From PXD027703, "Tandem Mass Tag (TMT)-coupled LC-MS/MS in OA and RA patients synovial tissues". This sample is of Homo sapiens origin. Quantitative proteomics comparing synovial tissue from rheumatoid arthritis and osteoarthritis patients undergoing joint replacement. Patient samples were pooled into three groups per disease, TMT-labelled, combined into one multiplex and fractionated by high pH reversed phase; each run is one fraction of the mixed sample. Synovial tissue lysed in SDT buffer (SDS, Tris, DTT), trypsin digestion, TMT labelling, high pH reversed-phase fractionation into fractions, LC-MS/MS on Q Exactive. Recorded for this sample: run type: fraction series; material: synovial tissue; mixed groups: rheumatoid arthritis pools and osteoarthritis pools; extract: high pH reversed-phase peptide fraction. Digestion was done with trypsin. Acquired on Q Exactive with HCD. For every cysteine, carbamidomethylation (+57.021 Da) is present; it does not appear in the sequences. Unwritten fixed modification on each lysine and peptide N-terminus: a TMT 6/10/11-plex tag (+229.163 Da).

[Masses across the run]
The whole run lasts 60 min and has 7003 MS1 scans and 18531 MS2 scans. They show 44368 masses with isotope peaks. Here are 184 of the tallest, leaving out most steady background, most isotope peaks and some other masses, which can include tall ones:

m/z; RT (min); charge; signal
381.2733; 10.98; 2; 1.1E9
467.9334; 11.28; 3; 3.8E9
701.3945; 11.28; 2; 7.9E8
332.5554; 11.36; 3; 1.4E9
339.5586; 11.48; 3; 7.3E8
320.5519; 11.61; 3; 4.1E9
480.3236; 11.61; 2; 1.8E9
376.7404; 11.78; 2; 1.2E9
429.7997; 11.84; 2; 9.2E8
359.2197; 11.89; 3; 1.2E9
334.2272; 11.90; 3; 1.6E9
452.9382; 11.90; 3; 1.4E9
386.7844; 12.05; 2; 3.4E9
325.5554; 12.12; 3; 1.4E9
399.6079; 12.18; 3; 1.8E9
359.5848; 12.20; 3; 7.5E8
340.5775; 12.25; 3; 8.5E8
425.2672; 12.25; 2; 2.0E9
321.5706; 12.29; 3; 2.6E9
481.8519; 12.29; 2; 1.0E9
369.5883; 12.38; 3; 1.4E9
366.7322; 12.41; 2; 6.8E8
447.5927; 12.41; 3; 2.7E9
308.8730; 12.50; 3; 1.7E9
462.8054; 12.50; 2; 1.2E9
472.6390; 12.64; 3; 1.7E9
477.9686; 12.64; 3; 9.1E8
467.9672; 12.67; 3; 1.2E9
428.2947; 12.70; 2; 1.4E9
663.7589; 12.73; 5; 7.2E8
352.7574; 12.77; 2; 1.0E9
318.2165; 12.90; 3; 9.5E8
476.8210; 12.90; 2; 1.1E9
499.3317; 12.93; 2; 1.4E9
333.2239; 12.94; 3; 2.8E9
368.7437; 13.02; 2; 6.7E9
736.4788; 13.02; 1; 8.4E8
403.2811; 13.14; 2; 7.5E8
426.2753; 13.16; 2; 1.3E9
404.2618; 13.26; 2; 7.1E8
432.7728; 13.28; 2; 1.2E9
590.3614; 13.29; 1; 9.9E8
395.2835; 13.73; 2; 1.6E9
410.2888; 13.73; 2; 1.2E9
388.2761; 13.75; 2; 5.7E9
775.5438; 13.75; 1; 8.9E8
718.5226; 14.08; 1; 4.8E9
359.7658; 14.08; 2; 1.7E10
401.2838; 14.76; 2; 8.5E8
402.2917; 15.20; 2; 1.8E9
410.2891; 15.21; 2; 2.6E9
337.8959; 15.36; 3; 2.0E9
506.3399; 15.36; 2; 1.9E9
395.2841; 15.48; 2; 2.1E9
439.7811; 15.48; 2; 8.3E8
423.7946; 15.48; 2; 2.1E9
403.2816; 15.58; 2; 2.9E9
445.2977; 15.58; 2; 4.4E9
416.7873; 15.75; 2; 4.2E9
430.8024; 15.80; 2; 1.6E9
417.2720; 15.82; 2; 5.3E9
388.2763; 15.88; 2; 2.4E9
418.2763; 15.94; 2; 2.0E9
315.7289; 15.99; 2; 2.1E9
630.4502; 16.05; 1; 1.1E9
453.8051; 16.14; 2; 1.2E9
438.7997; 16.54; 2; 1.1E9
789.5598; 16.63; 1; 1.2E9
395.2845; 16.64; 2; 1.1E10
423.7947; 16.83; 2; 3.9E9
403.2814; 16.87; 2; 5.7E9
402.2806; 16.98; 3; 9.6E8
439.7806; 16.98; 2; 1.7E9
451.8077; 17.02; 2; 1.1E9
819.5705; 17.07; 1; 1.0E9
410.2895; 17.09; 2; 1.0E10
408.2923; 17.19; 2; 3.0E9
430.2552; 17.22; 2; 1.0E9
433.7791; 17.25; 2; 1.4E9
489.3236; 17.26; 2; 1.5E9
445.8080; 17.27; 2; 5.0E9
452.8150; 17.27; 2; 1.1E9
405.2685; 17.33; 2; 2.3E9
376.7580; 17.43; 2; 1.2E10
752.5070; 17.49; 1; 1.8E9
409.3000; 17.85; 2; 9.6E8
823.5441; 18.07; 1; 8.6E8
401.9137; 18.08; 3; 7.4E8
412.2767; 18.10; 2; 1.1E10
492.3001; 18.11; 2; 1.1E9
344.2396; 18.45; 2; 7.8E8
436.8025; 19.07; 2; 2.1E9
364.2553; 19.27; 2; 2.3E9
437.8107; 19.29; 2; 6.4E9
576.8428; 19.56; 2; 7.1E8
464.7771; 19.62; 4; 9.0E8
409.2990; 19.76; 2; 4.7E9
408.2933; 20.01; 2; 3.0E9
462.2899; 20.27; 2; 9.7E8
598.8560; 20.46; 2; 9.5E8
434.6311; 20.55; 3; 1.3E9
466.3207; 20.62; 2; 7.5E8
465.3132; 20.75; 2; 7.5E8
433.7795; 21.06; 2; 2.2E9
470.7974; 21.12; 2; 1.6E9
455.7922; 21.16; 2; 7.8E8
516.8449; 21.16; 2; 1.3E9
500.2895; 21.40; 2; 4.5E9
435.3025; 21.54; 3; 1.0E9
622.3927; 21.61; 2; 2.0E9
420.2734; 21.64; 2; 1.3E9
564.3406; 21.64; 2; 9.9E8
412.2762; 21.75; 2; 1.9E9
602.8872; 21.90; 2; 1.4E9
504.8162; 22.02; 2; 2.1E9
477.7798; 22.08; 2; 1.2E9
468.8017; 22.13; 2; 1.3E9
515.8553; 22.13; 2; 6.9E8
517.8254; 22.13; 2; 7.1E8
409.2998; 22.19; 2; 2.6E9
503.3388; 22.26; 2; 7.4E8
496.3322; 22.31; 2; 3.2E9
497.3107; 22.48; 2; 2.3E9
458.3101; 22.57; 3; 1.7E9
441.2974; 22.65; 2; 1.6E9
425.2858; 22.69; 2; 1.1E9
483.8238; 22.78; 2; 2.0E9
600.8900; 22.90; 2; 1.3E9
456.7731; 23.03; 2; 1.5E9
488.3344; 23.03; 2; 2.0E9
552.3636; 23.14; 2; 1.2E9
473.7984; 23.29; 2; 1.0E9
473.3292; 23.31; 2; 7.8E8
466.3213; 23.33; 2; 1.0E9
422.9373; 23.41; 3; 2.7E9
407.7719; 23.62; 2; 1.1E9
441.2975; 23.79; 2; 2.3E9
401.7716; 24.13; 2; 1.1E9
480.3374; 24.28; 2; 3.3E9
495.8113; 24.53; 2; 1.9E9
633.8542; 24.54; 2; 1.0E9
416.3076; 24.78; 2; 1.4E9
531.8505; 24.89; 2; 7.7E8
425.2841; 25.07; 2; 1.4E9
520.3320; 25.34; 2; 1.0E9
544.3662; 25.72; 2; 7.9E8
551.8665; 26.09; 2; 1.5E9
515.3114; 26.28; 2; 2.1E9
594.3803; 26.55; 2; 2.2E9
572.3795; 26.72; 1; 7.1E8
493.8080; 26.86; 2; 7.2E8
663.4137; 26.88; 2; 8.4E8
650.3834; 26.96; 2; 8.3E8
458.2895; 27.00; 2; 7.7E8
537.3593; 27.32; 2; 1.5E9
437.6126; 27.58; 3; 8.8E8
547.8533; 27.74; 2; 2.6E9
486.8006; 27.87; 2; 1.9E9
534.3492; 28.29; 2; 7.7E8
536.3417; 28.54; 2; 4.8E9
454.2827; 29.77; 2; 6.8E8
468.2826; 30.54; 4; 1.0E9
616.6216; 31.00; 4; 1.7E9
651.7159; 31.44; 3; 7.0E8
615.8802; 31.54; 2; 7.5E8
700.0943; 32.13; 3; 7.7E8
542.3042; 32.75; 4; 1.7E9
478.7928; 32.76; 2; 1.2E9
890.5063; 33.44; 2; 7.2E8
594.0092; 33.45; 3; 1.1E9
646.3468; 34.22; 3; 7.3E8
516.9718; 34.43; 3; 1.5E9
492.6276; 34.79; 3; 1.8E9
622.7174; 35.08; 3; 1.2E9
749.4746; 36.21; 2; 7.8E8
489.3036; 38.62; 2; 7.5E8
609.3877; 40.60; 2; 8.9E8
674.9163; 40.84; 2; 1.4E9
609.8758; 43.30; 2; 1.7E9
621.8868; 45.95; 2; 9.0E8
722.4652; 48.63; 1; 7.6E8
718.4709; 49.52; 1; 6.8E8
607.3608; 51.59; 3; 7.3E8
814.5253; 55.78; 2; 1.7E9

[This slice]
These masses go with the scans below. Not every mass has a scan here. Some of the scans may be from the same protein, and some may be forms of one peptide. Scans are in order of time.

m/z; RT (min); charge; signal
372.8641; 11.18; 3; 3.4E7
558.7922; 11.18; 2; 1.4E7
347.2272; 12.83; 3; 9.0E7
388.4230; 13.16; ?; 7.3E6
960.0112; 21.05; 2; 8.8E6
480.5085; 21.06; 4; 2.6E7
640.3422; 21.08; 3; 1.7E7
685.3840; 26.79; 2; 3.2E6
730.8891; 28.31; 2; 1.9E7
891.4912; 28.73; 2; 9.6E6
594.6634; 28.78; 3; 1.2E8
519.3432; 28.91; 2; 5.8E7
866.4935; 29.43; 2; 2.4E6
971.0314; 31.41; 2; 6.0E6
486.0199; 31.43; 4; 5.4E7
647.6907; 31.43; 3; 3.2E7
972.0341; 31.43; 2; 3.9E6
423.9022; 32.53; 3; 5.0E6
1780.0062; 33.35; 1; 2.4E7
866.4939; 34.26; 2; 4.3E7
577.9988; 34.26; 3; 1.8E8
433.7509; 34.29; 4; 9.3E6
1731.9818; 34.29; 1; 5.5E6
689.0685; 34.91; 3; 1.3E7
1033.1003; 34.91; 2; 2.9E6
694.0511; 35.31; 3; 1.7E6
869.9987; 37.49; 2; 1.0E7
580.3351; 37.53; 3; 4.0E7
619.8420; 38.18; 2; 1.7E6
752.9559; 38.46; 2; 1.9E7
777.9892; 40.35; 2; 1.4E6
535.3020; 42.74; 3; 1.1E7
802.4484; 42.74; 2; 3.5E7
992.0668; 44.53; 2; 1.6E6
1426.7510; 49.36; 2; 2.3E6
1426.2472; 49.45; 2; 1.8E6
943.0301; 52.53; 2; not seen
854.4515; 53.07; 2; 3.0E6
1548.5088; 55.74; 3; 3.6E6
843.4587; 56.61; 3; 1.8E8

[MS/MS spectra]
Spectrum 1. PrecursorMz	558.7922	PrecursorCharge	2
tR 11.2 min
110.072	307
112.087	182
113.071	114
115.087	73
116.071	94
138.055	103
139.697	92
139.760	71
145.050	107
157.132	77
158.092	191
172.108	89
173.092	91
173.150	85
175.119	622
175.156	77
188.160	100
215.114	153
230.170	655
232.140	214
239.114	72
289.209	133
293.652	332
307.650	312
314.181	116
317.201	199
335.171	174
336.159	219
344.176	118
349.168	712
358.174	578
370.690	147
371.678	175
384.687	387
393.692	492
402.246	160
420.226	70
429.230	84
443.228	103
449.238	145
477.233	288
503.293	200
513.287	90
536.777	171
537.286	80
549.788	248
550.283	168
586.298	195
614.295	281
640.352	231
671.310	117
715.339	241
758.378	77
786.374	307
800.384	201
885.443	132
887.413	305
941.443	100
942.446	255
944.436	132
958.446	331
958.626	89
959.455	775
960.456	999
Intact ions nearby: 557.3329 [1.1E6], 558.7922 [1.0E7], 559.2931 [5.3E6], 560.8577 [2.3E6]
Call: SCHTAVGR (prob. 0.98)
Fragment matches: 110.07 imm(H); 112.09 imm(R-NH3); 158.09 y1-NH3; 173.09 int(TA); 175.12 y1; 215.11 y2-NH3; 230.17 intact tag; 232.14 y2; 239.11 int(HT); 289.21 a1; 314.18 y3-NH3; 317.20 b1; 349.17 b4-H2O 2+; 358.17 b4 2+; 384.69 b5-H2O 2+; 393.69 b5 2+; 402.25 y4; 443.23 b6 2+; 449.24 a2; 477.23 b2; 503.29 y5; 549.79 precursor-H2O 2+; 550.28 precursor-NH3 2+; 586.30 a3; 614.30 b3; 640.35 y6; 715.34 b4; 758.38 a5; 786.37 b5; 800.38 y7; 885.44 b6

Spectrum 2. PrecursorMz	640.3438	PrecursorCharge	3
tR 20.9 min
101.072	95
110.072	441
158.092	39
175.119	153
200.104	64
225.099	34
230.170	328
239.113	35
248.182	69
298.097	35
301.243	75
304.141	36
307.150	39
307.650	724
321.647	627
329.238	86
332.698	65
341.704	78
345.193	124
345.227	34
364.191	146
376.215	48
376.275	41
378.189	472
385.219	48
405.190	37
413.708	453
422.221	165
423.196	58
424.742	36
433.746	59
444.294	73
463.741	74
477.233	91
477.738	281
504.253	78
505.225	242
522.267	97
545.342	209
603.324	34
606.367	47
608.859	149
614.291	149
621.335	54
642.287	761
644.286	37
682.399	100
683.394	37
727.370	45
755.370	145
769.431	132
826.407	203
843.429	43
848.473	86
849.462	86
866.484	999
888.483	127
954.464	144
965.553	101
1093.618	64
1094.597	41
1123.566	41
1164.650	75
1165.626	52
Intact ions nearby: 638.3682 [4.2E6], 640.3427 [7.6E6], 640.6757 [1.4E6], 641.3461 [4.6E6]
Call: DCHLAQVPSHTVVAR (prob. 0.99)
Fragment matches: 101.07 imm(Q); 110.07 imm(H); 158.09 y1-NH3; 175.12 y1; 200.10 int(AQ); 225.10 int(SH); 230.17 intact tag; 239.11 int(HT); 298.10 int(CH); 321.65 b3 2+; 332.70 y6-H2O 2+; 341.70 y6 2+; 345.23 y3; 376.22 y7-H2O 2+; 378.19 b4 2+; 385.22 y7 2+; 413.71 b5 2+; 423.20 int(PSHT); 424.74 y8-H2O 2+; 433.75 y8 2+; 444.29 y4; 477.23 a2; 477.74 b6 2+; 505.23 b2; 522.27 int(PSHTV); 545.34 y5; 614.29 a3; 621.34 int(PSHTVV); 642.29 b3; 682.40 y6; 755.37 b4; 769.43 y7; 826.41 b5; 848.47 y8-H2O; 849.46 y8-NH3; 866.48 y8; 954.46 b6; 965.55 y9; 1093.62 y10; 1164.65 y11

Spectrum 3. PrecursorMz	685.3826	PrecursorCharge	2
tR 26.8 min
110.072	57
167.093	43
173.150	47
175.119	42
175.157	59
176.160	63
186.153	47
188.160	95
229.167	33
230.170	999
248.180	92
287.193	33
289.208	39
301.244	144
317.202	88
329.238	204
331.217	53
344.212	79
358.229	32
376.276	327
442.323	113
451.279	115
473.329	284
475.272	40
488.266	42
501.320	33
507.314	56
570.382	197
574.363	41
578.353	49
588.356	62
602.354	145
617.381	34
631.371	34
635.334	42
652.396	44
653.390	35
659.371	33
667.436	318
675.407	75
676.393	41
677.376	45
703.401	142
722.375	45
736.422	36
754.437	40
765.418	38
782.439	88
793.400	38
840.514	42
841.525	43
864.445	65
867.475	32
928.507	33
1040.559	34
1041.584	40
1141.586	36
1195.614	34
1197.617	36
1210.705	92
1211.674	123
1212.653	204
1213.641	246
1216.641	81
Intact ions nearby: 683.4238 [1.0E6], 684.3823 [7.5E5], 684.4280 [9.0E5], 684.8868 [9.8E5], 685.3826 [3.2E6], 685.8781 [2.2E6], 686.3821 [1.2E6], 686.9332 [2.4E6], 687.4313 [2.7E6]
Call: TTACSLMK (prob. 0.55)
Fragment matches: 230.17 intact tag; 331.22 b1; 376.28 y1; 507.31 y2; 867.48 y5

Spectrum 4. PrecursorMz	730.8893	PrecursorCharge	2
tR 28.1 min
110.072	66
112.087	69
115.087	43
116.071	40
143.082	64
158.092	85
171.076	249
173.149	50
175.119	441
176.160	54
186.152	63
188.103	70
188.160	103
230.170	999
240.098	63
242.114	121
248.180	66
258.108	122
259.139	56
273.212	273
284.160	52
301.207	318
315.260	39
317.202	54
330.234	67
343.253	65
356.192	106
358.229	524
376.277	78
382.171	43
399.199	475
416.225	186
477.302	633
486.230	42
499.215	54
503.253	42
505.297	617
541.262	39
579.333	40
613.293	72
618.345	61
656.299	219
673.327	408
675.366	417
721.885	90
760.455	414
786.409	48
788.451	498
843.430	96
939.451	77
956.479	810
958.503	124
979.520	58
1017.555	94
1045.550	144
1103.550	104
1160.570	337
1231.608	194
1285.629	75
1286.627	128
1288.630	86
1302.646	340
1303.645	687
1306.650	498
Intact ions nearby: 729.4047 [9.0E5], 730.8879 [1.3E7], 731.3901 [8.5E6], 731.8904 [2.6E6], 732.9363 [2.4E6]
Call: AGFP[+15.9949]GLP[+15.9949]GSP[+15.9949]GAR (prob. 0.75)
Fragment matches: 112.09 imm(R-NH3); 143.08 int(P[+15.9949]G-CO); 158.09 y1-NH3; 171.08 int(P[+15.9949]G); 175.12 y1; 230.17 intact tag; 240.10 int(P[+15.9949]GS-H2O); 242.11 int(P[+15.9949]GA); 258.11 int(P[+15.9949]GS); 273.21 a1; 284.16 int(P[+15.9949]GL); 301.21 b1; 330.23 a2; 358.23 b2; 399.20 y4-NH3; 416.23 y4; 477.30 a3; 486.23 y5-NH3; 499.22 int(P[+15.9949]GSP[+15.9949]GA); 503.25 y5; 505.30 b3; 541.26 int(P[+15.9949]GLP[+15.9949]GS); 618.35 b4; 656.30 y7-NH3; 673.33 y7; 675.37 b5; 721.89 precursor-H2O 2+; 760.46 a6; 786.41 y8; 788.45 b6; 843.43 y9; 939.45 y10-NH3; 956.48 y10; 1017.56 a9; 1045.55 b9; 1103.55 y11; 1160.57 y12

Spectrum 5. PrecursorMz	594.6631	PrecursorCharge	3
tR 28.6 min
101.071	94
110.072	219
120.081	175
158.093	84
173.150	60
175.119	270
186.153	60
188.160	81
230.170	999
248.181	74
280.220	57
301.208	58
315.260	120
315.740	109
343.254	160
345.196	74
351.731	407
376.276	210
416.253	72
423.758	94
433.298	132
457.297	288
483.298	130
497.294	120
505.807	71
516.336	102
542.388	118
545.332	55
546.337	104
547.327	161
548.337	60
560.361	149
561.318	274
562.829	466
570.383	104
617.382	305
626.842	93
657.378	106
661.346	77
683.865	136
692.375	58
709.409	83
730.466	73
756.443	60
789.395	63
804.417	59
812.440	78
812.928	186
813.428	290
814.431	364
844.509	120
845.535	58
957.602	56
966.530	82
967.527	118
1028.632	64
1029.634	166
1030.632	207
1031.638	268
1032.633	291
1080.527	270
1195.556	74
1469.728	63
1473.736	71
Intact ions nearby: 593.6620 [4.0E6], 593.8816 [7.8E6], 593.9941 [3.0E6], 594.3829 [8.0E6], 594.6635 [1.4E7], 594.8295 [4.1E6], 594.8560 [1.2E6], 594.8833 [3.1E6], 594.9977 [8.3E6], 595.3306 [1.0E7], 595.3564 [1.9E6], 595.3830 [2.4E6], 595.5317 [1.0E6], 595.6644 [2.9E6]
Call: KDSGFQMNQLR (prob. 0.99)
Fragment matches: 101.07 imm(Q); 120.08 imm(F); 158.09 y1-NH3; 175.12 y1; 230.17 intact tag; 351.73 b2 2+; 423.76 b4 2+; 497.29 b5 2+; 561.32 b6 2+; 626.84 b7 2+; 661.35 y5; 683.87 b8 2+; 1080.53 y9; 1195.56 y10
Probable second peptide in the scan: LNIGPSK, charge 2, m/z 593.88; its peaks: 376.28 y1; 457.30 b2; 560.36 y3; 570.38 b3; 617.38 y4; 730.47 y5; 844.51 y6

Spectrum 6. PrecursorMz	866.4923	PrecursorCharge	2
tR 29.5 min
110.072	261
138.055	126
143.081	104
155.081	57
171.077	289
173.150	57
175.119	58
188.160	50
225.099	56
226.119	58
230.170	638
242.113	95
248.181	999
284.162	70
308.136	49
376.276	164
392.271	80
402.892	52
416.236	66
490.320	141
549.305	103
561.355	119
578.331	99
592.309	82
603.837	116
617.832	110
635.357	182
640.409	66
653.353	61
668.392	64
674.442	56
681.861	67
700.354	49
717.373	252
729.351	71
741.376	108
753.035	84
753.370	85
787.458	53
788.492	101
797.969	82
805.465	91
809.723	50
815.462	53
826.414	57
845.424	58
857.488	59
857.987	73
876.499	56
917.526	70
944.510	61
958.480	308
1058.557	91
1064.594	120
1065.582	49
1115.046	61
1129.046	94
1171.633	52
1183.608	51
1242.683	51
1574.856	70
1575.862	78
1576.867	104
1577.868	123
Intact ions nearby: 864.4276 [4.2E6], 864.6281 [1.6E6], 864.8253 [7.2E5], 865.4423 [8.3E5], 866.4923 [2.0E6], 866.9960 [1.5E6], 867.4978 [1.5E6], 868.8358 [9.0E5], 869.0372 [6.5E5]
Call: HSTIFENLANK (prob. 0.99)
Fragment matches: 110.07 imm(H); 230.17 intact tag; 376.28 y1; 490.32 y2; 561.36 y3; 668.39 b4; 674.44 y4; 788.49 y5; 815.46 b5; 857.49 precursor-H2O 2+; 857.99 precursor-NH3 2+; 917.53 y6; 944.51 b6; 1058.56 b7; 1064.59 y7; 1171.63 b8; 1242.68 b9

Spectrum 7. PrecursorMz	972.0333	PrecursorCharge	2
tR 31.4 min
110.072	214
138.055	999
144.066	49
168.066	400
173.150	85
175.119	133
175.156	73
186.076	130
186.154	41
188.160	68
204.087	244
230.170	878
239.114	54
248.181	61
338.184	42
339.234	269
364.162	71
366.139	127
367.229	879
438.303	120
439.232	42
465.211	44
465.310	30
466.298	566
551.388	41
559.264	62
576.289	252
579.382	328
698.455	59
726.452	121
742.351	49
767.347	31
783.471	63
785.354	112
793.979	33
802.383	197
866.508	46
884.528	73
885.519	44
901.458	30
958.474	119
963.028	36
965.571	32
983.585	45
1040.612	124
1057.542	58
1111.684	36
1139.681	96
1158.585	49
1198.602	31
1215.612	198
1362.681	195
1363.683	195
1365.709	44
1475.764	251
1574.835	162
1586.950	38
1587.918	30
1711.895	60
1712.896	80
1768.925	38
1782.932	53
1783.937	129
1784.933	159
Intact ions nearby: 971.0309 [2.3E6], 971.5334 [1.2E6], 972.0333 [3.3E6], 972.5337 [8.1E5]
Call: HVLFGTVGVPEHTYR with an M+2 precursor (prob. 0.99)
Fragment matches: 110.07 imm(H); 175.12 y1; 230.17 intact tag; 239.11 int(HT); 338.18 y2; 339.23 a1; 364.16 int(PEH); 367.23 b1; 438.30 a2; 439.23 y3; 465.21 int(PEHT); 466.30 b2; 551.39 a3; 559.26 y4-NH3; 576.29 y4; 579.38 b3; 698.46 a4; 726.45 b4; 783.47 b5; 785.35 y6-NH3; 802.38 y6; 866.51 b6-H2O; 884.53 b6; 901.46 y7; 958.47 y8; 965.57 b7-H2O; 983.59 b7; 1040.61 b8; 1057.54 y9; 1111.68 a9; 1139.68 b9; 1158.59 y10; 1215.61 y11; 1362.68 y12; 1363.68 y12 isotope; 1475.76 y13; 1574.84 y14

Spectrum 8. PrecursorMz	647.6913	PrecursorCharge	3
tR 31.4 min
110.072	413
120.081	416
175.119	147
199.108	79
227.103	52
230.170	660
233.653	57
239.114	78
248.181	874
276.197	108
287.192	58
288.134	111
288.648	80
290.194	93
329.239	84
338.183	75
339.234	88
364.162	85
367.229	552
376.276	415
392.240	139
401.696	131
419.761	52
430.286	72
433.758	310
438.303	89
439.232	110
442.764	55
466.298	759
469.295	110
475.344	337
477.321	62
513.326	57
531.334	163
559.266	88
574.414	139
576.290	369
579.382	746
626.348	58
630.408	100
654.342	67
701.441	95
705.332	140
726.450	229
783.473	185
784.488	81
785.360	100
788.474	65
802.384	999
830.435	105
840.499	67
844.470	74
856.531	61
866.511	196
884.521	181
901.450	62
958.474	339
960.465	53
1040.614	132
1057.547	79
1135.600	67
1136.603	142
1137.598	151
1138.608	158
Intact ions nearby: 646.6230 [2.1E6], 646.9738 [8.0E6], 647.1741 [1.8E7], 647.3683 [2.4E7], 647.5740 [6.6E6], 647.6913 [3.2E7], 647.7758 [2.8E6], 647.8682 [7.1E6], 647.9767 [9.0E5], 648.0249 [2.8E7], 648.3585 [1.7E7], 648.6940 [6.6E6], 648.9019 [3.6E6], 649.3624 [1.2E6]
Call: HVLFGTVGVPEHTYR (prob. 0.99)
Fragment matches: 110.07 imm(H); 120.08 imm(F); 175.12 y1; 199.11 int(PE-CO); 227.10 int(PE); 230.17 intact tag; 233.65 b2 2+; 239.11 int(HT); 288.65 y4 2+; 290.19 b3 2+; 338.18 y2; 339.23 a1; 364.16 int(PEH); 367.23 b1; 392.24 b5 2+; 401.70 y6 2+; 433.76 b6-H2O 2+; 438.30 a2; 439.23 y3; 442.76 b6 2+; 466.30 b2; 559.27 y4-NH3; 576.29 y4; 579.38 b3; 705.33 y5; 726.45 b4; 783.47 b5; 785.36 y6-NH3; 802.38 y6; 866.51 b6-H2O; 884.52 b6; 901.45 y7; 958.47 y8; 1040.61 b8; 1057.55 y9

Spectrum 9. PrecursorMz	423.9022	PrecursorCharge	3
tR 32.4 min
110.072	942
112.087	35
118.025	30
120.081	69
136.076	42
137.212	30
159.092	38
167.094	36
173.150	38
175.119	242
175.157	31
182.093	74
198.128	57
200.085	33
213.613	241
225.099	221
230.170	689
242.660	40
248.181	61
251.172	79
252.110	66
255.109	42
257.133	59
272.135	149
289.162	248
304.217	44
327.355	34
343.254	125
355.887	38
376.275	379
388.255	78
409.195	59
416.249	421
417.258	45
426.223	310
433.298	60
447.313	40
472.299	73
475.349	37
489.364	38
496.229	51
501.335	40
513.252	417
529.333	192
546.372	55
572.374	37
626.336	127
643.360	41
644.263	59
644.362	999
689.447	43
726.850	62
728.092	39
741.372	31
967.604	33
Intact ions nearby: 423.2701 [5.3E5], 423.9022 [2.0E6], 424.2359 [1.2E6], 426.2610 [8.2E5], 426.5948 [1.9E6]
Call: WLDLSHNR (prob. 0.99)
Fragment matches: 110.07 imm(H); 112.09 imm(R-NH3); 159.09 imm(W); 175.12 y1; 213.61 y3 2+; 225.10 int(SH); 230.17 intact tag; 252.11 int(HN); 257.13 y4 2+; 272.14 y2-NH3; 289.16 y2; 388.26 a1; 409.20 y3-NH3; 416.25 b1; 426.22 y3; 496.23 y4-NH3; 501.34 a2; 513.25 y4; 529.33 b2; 626.34 y5; 644.36 b3

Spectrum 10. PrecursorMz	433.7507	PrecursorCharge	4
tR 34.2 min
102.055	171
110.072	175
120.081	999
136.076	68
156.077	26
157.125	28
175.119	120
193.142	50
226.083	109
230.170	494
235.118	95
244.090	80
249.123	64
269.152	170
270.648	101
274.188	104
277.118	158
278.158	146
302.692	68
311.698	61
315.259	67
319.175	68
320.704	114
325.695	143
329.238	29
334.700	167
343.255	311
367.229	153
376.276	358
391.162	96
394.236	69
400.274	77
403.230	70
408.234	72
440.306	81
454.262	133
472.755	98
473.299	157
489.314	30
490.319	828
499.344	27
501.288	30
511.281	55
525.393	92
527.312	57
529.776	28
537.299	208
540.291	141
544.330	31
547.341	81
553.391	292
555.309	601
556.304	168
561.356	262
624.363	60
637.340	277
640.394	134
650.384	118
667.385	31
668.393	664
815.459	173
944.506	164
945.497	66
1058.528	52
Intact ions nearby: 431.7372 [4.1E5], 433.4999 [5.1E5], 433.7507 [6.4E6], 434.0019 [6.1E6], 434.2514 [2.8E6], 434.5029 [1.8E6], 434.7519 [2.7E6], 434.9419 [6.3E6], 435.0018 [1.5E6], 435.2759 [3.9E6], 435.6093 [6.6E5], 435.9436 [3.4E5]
The same neutral mass as scan 6, at another charge, but 5 min later. Shared peaks include scan 6's b4, b5, b6, y1, y2 and y3.
Call: HSTIFENLANK (prob. 0.99)
Fragment matches: 102.06 imm(E); 110.07 imm(H); 120.08 imm(F); 226.08 int(EN-H2O); 230.17 intact tag; 244.09 int(EN); 249.12 int(FE-CO); 269.15 b3-H2O 2+; 277.12 int(FE); 278.16 b3 2+; 325.70 b4-H2O 2+; 334.70 b4 2+; 367.23 b1; 376.28 y1; 391.16 int(FEN); 408.23 b5 2+; 454.26 b2; 472.76 b6 2+; 490.32 y2; 527.31 a3; 529.78 b7 2+; 537.30 b3-H2O; 544.33 y3-NH3; 555.31 b3; 561.36 y3; 640.39 a4; 650.38 b4-H2O; 668.39 b4; 815.46 b5; 944.51 b6

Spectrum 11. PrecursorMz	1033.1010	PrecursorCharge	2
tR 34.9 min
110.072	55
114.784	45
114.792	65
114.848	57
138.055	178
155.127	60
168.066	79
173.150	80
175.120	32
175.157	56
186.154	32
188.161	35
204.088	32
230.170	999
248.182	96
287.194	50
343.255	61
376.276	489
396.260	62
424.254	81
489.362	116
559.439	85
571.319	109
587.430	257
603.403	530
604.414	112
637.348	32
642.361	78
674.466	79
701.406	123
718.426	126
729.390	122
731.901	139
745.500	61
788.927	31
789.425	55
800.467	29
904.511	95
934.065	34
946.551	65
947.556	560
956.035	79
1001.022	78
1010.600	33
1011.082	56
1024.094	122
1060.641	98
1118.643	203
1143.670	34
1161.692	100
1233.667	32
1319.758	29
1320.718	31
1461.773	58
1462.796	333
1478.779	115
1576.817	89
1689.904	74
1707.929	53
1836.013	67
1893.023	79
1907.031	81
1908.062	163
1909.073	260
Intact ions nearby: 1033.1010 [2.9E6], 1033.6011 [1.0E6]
Call: KSASDLTWDNLK (prob. 0.99)
Fragment matches: 230.17 intact tag; 376.28 y1; 489.36 y2; 559.44 a1; 587.43 b1; 603.40 y3; 674.47 b2; 701.41 y4-NH3; 718.43 y4; 731.90 b9 2+; 745.50 b3; 788.93 b10 2+; 789.43 b10 2+ isotope; 904.51 y5; 947.56 b5; 1024.09 precursor-H2O 2+; 1060.64 b6; 1118.64 y7; 1143.67 b7-H2O; 1161.69 b7; 1233.67 y8; 1320.72 y9; 1462.80 b9; 1478.78 y11; 1689.90 b11

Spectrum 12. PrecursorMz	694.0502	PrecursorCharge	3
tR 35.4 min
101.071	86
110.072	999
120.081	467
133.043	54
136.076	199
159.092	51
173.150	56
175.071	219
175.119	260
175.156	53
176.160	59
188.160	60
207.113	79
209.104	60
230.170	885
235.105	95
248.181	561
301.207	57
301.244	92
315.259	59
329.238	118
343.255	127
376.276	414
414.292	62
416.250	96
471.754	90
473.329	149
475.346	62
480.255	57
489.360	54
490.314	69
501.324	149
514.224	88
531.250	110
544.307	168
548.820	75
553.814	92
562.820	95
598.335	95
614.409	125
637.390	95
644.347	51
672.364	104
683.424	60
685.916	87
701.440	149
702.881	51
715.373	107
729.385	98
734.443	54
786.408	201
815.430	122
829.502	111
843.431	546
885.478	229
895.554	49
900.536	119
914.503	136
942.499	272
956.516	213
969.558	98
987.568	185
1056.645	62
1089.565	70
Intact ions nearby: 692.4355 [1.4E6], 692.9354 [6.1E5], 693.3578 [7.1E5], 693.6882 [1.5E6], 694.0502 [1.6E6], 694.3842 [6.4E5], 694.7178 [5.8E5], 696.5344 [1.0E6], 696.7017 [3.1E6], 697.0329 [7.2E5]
Call: ALSLSQASHAVAALPSGDR (prob. 0.99)
Fragment matches: 101.07 imm(Q); 110.07 imm(H); 175.12 y1; 230.17 intact tag; 301.21 b1; 414.29 b2; 473.33 a3; 501.32 b3; 514.22 y5-NH3; 531.25 y5; 553.81 b9-H2O 2+; 562.82 b9 2+; 598.34 b10 2+; 614.41 b4; 683.42 b5-H2O; 701.44 b5; 715.37 y7; 786.41 y8; 829.50 b6; 885.48 y9; 900.54 b7; 956.52 y10; 969.56 b8-H2O; 987.57 b8

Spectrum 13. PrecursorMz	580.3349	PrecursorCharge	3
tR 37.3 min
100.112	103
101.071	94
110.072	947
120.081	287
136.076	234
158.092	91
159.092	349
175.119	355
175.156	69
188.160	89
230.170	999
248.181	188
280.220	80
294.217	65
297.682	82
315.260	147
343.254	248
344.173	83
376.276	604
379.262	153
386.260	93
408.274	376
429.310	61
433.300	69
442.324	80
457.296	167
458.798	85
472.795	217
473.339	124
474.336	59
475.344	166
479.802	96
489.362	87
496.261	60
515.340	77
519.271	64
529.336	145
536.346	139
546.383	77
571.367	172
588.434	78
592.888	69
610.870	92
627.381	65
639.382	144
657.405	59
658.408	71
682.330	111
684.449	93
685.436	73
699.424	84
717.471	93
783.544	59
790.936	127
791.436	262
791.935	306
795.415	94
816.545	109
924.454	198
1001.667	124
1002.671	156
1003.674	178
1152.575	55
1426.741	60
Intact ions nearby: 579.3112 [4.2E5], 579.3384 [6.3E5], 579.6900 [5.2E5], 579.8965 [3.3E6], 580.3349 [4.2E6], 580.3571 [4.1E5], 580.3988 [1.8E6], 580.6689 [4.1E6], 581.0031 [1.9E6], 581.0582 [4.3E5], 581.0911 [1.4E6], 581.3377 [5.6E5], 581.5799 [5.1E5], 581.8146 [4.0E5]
Call: KLDELYGTWR (prob. 0.99)
Fragment matches: 136.08 imm(Y); 158.09 y1-NH3; 159.09 imm(W); 175.12 y1; 230.17 intact tag; 294.22 b1 2+; 344.17 y2-NH3; 408.27 b3 2+; 472.80 b4 2+; 519.27 y4; 529.34 b5 2+; 610.87 b6 2+; 639.38 b7 2+; 682.33 y5; 795.42 y6; 924.45 y7; 1152.58 y9

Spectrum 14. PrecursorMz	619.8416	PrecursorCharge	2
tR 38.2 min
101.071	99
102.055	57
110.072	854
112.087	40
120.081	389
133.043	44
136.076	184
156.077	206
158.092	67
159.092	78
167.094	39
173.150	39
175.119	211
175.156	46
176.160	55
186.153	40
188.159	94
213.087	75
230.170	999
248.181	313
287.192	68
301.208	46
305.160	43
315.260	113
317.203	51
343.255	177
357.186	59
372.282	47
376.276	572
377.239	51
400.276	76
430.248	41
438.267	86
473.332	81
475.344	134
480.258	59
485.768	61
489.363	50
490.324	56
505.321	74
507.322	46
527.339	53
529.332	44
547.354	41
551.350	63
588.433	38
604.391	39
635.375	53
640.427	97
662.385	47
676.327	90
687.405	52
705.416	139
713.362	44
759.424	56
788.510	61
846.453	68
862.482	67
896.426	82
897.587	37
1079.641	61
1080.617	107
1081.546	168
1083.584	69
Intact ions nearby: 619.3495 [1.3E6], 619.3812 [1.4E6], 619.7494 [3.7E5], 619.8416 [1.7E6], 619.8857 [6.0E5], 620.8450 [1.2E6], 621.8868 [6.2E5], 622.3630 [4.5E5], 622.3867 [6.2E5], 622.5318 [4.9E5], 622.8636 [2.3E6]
Call: IWTESAFR (prob. 0.60)
Fragment matches: 102.06 imm(E); 112.09 imm(R-NH3); 120.08 imm(F); 158.09 y1-NH3; 159.09 imm(W); 175.12 y1; 230.17 intact tag; 305.16 y2-NH3; 315.26 a1; 343.26 b1; 480.26 y4; 529.33 b2; 759.42 b4; 846.45 b5; 896.43 y7

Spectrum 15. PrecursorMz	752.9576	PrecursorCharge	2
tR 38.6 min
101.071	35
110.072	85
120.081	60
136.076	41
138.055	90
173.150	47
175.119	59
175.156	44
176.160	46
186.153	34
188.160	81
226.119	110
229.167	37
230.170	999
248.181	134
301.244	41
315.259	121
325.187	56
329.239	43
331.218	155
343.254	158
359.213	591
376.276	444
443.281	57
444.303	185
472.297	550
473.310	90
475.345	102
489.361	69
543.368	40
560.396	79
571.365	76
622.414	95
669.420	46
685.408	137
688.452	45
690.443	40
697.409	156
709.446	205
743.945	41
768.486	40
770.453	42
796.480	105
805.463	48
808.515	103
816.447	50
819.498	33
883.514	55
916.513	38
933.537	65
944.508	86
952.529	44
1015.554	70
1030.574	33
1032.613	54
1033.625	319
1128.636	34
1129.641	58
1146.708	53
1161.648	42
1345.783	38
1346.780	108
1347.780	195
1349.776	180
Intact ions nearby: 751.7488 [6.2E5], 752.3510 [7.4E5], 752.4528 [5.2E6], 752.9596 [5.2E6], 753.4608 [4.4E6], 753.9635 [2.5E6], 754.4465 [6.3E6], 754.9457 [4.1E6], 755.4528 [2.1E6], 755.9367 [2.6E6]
Call: ELPQVSFVK (prob. 0.90)
Fragment matches: 101.07 imm(Q); 120.08 imm(F); 226.12 int(PQ); 230.17 intact tag; 325.19 int(PQV); 331.22 a1; 359.21 b1; 376.28 y1; 444.30 a2; 472.30 b2; 475.35 y2; 622.41 y3; 697.41 b4; 709.45 y4; 768.49 a5; 796.48 b5; 808.52 y5; 883.51 b6; 1030.57 b7; 1033.63 y7; 1129.64 b8; 1146.71 y8
Probable second peptide in the scan: LEVNMQALK, charge 2, m/z 752.45; its peaks: 489.36 y2; 560.40 y3; 571.37 b3; 685.41 b4; 688.45 y4; 816.45 b5; 819.50 y5; 933.54 y6; 944.51 b6; 1032.61 y7; 1128.64 b8; 1161.65 y8

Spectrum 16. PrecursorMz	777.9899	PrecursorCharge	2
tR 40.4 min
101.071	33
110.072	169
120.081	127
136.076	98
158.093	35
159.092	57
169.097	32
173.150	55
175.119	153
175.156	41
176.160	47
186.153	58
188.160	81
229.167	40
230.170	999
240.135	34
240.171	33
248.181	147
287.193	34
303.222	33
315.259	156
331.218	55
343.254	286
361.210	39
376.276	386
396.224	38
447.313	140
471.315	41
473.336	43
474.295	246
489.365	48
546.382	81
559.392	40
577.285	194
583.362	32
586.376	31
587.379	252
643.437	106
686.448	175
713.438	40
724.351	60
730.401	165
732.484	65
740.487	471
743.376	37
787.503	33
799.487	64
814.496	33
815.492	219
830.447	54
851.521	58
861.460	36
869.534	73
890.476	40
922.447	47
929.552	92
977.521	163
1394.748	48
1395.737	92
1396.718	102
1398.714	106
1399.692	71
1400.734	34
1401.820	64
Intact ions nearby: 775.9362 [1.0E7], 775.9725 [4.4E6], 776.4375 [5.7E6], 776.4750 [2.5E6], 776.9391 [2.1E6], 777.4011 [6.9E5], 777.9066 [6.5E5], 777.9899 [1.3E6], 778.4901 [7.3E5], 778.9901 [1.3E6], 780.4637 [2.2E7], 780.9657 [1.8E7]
Call: IMLVEPPVAK (prob. 0.99)
Fragment matches: 230.17 intact tag; 315.26 a1; 343.25 b1; 376.28 y1; 447.31 y2; 474.30 b2; 546.38 y3; 587.38 b3; 643.44 y4; 686.45 b4; 740.49 y5; 815.49 b5; 851.52 y6-H2O; 869.53 y6

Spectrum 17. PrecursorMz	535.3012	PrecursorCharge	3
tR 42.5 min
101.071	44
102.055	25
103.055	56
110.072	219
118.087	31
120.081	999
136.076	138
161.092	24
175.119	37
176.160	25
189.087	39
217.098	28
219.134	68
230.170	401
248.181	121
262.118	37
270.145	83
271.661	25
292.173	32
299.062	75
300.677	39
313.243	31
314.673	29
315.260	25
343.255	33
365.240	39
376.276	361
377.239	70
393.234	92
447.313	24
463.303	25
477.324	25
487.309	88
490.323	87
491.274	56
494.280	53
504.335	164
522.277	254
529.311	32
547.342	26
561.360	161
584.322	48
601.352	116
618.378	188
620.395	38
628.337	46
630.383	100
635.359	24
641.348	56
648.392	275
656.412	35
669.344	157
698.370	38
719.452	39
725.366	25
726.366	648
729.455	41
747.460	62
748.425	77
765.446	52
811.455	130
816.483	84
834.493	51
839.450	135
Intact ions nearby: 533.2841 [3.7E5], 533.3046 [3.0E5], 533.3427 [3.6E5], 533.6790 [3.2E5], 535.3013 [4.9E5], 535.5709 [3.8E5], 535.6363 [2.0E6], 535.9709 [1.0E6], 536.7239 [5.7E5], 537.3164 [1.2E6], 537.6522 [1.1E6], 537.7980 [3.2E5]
Call: YEFGIFNQK (prob. 0.99)
Fragment matches: 101.07 imm(Q); 102.06 imm(E); 120.08 imm(F); 136.08 imm(Y); 230.17 intact tag; 262.12 int(FN); 365.24 a1; 376.28 y1; 393.23 b1; 487.31 y2-NH3; 494.28 a2; 504.34 y2; 522.28 b2; 601.35 y3-NH3; 618.38 y3; 641.35 a3; 669.34 b3; 698.37 a4; 726.37 b4; 748.43 y4-NH3; 765.45 y4; 811.46 a5; 839.45 b5

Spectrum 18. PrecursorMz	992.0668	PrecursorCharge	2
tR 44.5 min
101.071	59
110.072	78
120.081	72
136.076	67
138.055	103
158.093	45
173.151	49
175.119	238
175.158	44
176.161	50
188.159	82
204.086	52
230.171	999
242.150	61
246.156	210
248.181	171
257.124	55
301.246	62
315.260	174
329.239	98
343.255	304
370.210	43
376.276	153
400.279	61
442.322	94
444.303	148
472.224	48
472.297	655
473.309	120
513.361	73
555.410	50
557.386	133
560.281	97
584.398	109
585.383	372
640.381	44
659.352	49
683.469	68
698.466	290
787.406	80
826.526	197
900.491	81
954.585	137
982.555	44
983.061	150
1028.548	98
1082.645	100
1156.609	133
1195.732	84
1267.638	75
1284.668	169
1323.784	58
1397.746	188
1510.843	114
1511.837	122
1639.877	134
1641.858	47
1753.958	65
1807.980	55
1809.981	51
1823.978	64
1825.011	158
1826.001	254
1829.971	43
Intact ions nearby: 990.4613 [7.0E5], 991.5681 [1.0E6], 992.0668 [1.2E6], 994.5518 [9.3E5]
Call: none found

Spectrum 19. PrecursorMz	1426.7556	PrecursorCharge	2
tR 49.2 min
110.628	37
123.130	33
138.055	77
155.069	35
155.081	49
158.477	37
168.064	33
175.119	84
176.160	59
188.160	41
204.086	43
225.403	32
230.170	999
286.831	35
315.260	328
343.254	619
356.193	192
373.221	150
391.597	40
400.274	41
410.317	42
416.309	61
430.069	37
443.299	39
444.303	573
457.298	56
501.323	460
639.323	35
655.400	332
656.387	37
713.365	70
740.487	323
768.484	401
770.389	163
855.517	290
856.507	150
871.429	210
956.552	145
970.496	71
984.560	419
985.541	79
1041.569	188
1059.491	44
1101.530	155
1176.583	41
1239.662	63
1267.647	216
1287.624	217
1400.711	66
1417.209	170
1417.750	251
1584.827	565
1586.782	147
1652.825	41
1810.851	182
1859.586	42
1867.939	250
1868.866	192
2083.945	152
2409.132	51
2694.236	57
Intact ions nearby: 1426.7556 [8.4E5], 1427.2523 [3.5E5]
Call: LTGPGLSEGPEPSISVMVTGGPWPTR with an M+1 precursor (prob. 0.99)
Fragment matches: 155.08 int(GP); 175.12 y1; 230.17 intact tag; 315.26 a1; 343.25 b1; 356.19 y3-NH3; 373.22 y3; 416.31 a2; 444.30 b2; 501.32 b3; 639.32 y5-NH3; 655.40 b5; 713.37 y6; 740.49 a6; 768.48 b6; 770.39 y7; 855.52 b7; 871.43 y8; 970.50 y9; 984.56 b8; 1041.57 b9; 1101.53 y10; 1400.71 y13; 1417.75 precursor-NH3 2+; 1584.83 y15; 1867.94 y18

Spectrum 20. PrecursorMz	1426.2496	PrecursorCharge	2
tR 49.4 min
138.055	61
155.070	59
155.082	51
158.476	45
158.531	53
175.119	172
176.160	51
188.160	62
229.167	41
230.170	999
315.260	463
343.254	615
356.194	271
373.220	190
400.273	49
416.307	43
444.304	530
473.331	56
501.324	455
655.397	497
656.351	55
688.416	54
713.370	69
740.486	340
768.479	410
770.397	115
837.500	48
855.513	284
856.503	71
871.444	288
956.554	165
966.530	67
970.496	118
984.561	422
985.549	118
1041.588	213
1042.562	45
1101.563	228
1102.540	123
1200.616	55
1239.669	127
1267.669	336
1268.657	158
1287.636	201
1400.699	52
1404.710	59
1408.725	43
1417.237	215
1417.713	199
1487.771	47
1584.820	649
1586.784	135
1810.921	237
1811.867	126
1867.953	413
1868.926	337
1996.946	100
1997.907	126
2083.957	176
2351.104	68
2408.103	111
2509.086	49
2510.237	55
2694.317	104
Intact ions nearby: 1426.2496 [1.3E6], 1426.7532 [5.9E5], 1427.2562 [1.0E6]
Call: LTGPGLSEGPEPSISVMVTGGPWPTR (prob. 0.99)
Fragment matches: 155.08 int(GP); 175.12 y1; 230.17 intact tag; 315.26 a1; 343.25 b1; 356.19 y3-NH3; 373.22 y3; 416.31 a2; 444.30 b2; 473.33 a3; 501.32 b3; 655.40 b5; 656.35 y5; 713.37 y6; 740.49 a6; 768.48 b6; 770.40 y7; 837.50 b7-H2O; 855.51 b7; 871.44 y8; 966.53 b8-H2O; 970.50 y9; 984.56 b8; 1041.59 b9; 1101.56 y10; 1200.62 y11; 1267.67 b11; 1287.64 y12; 1417.24 precursor-H2O 2+; 1417.71 precursor-NH3 2+; 1487.77 y14; 1584.82 y15; 1810.92 y17; 1867.95 y18; 1996.95 y19

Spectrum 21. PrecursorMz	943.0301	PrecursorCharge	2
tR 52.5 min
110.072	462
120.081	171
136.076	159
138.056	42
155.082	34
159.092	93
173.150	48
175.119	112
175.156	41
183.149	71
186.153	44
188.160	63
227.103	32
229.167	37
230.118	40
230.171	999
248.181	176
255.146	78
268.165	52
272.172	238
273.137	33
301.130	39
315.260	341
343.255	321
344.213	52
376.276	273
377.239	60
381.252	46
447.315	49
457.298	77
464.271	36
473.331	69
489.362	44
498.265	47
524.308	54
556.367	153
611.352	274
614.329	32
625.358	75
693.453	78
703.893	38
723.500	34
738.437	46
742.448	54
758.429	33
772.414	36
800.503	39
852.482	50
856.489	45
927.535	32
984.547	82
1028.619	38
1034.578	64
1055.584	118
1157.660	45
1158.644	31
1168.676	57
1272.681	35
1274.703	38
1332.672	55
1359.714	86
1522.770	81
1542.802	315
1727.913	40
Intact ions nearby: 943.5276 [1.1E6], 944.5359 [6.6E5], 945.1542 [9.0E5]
Call: IPIGLLYCDLPEPR (prob. 0.99)
Fragment matches: 136.08 imm(Y); 175.12 y1; 230.17 intact tag; 255.15 y2-NH3; 268.17 int(PIG); 272.17 y2; 315.26 a1; 343.26 b1; 381.25 int(PIGL); 498.27 y4; 611.35 y5; 723.50 b5; 1274.70 b9; 1332.67 y11; 1542.80 y13

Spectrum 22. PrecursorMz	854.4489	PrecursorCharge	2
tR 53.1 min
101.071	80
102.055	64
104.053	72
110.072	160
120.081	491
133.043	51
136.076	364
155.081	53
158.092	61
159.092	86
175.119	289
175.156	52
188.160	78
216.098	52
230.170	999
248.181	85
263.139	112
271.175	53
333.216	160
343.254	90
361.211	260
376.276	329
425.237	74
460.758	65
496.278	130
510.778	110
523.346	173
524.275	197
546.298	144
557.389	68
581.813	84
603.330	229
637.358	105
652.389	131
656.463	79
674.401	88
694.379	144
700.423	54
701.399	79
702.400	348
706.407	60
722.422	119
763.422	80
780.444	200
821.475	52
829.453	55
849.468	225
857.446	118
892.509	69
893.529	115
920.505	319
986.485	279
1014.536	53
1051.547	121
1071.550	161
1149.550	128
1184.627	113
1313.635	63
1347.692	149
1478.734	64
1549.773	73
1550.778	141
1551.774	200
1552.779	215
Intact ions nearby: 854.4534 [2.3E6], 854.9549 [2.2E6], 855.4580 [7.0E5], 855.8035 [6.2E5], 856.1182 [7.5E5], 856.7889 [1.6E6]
Call: MYLGYEYVTAIR (prob. 0.90)
Fragment matches: 102.06 imm(E); 104.05 imm(M); 136.08 imm(Y); 158.09 y1-NH3; 175.12 y1; 230.17 intact tag; 271.18 y2-NH3; 333.22 a1; 361.21 b1; 496.28 a2; 524.28 b2; 637.36 b3; 694.38 b4; 722.42 y6; 829.45 a5; 857.45 b5; 986.49 b6; 1014.54 y8; 1071.55 y9; 1149.55 b7; 1184.63 y10; 1347.69 y11

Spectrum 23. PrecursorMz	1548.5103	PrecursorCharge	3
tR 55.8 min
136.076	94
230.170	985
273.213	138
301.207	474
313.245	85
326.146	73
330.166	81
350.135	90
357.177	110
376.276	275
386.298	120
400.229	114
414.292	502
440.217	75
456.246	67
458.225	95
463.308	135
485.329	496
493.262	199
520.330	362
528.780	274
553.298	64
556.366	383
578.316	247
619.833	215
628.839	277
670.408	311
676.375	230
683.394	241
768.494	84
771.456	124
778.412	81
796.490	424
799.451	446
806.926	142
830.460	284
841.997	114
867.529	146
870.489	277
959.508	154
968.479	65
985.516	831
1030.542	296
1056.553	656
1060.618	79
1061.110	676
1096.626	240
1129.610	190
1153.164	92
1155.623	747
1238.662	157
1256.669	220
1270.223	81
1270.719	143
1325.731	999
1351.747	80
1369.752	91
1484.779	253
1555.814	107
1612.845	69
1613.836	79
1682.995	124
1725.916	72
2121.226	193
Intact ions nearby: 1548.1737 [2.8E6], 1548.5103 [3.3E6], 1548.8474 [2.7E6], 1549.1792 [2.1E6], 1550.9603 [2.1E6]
Call: AIAANEADAVTLDAGLVYDAYLAPNNLKPVVAEFYGSK with an M+2 precursor (prob. 0.99)
Fragment matches: 136.08 imm(Y); 230.17 intact tag; 273.21 a1; 301.21 b1; 326.15 int(PNN); 330.17 int(TLD); 350.14 int(YDA); 357.18 int(ADAV); 376.28 y1; 386.30 a2; 414.29 b2; 463.31 y2; 485.33 b3; 520.33 y3; 556.37 b4; 670.41 b5; 683.39 y4; 771.46 a6; 796.49 int(PNNLK); 799.45 b6; 830.46 y5; 842.00 y11 2+; 870.49 b7; 959.51 y6; 985.52 b8; 1030.54 y7; 1056.55 b9; 1061.11 y15 2+; 1096.63 y16 2+; 1129.61 y8; 1153.16 y17 2+; 1155.62 b10; 1238.66 b11-H2O; 1256.67 b11; 1270.22 y19 2+; 1270.72 y19 2+ isotope; 1325.73 y10; 1351.75 b12-H2O; 1369.75 b12; 1484.78 b13; 1555.81 b14; 1612.85 b15; 1613.84 b15 isotope; 1683.00 y11; 1725.92 b16; 2121.23 y15

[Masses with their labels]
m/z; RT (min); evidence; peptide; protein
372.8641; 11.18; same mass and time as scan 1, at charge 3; SCHTAVGR; TF
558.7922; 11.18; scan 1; SCHTAVGR; TF
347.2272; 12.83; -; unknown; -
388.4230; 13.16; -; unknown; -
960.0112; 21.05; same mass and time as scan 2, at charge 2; DCHLAQVPSHTVVAR; TF
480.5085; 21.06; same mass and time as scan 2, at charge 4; DCHLAQVPSHTVVAR; TF
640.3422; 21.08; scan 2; DCHLAQVPSHTVVAR; TF
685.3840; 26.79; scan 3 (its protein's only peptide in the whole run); TTACSLMK (uncertain); FH, if the peptide is right (rests on one peptide)
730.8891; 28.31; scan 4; AGFP[+15.9949]GLP[+15.9949]GSP[+15.9949]GAR (uncertain); COL4A2, if the peptide is right
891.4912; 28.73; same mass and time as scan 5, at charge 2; KDSGFQMNQLR; TF
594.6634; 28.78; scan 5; KDSGFQMNQLR; TF
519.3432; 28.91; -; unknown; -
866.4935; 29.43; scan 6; HSTIFENLANK; TF
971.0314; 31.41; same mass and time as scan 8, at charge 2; HVLFGTVGVPEHTYR; THY1
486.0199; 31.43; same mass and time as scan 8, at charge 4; HVLFGTVGVPEHTYR; THY1
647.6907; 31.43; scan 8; HVLFGTVGVPEHTYR; THY1
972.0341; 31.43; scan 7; HVLFGTVGVPEHTYR with an M+2 precursor; THY1
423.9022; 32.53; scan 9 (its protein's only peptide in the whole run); WLDLSHNR; IGFALS (rests on one peptide)
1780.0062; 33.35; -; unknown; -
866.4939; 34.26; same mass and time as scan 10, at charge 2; HSTIFENLANK; TF
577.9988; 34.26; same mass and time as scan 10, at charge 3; HSTIFENLANK; TF
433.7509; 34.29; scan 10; HSTIFENLANK; TF
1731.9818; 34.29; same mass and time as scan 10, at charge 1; HSTIFENLANK; TF
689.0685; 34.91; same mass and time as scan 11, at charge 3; KSASDLTWDNLK; TF
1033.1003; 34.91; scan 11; KSASDLTWDNLK; TF
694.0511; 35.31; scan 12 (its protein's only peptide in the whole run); ALSLSQASHAVAALPSGDR; TRIM56 (rests on one peptide)
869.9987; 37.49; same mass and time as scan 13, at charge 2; KLDELYGTWR; RPL4
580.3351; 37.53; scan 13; KLDELYGTWR; RPL4
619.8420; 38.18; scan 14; IWTESAFR (uncertain); RPL4, if the peptide is right
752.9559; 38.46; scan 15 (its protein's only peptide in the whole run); ELPQVSFVK; GLRX3 (rests on one peptide)
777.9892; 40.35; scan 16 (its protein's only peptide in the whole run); IMLVEPPVAK; SON (rests on one peptide)
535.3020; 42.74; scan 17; YEFGIFNQK; PYGB (or a close relative)
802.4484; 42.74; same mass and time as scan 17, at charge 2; YEFGIFNQK; PYGB (or a close relative)
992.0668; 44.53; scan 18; unknown; -
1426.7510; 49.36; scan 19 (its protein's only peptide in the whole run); LTGPGLSEGPEPSISVMVTGGPWPTR with an M+1 precursor; MZB1 (rests on one peptide)
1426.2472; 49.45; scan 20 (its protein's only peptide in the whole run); LTGPGLSEGPEPSISVMVTGGPWPTR; MZB1 (rests on one peptide)
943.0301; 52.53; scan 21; IPIGLLYCDLPEPR; TF
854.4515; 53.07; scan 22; MYLGYEYVTAIR; TF
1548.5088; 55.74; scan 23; AIAANEADAVTLDAGLVYDAYLAPNNLKPVVAEFYGSK with an M+2 precursor; TF
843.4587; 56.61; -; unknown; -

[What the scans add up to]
- Scans 1, 2, 5, 6, 10, 11, 21, 22 and 23: 8 peptides of Serotransferrin (TF, P02787). These scans cover residues 70-107, 122-132, 149-162, 226-236, 259-273, 332-343, 453-464 and 468-475 of its 698 residues.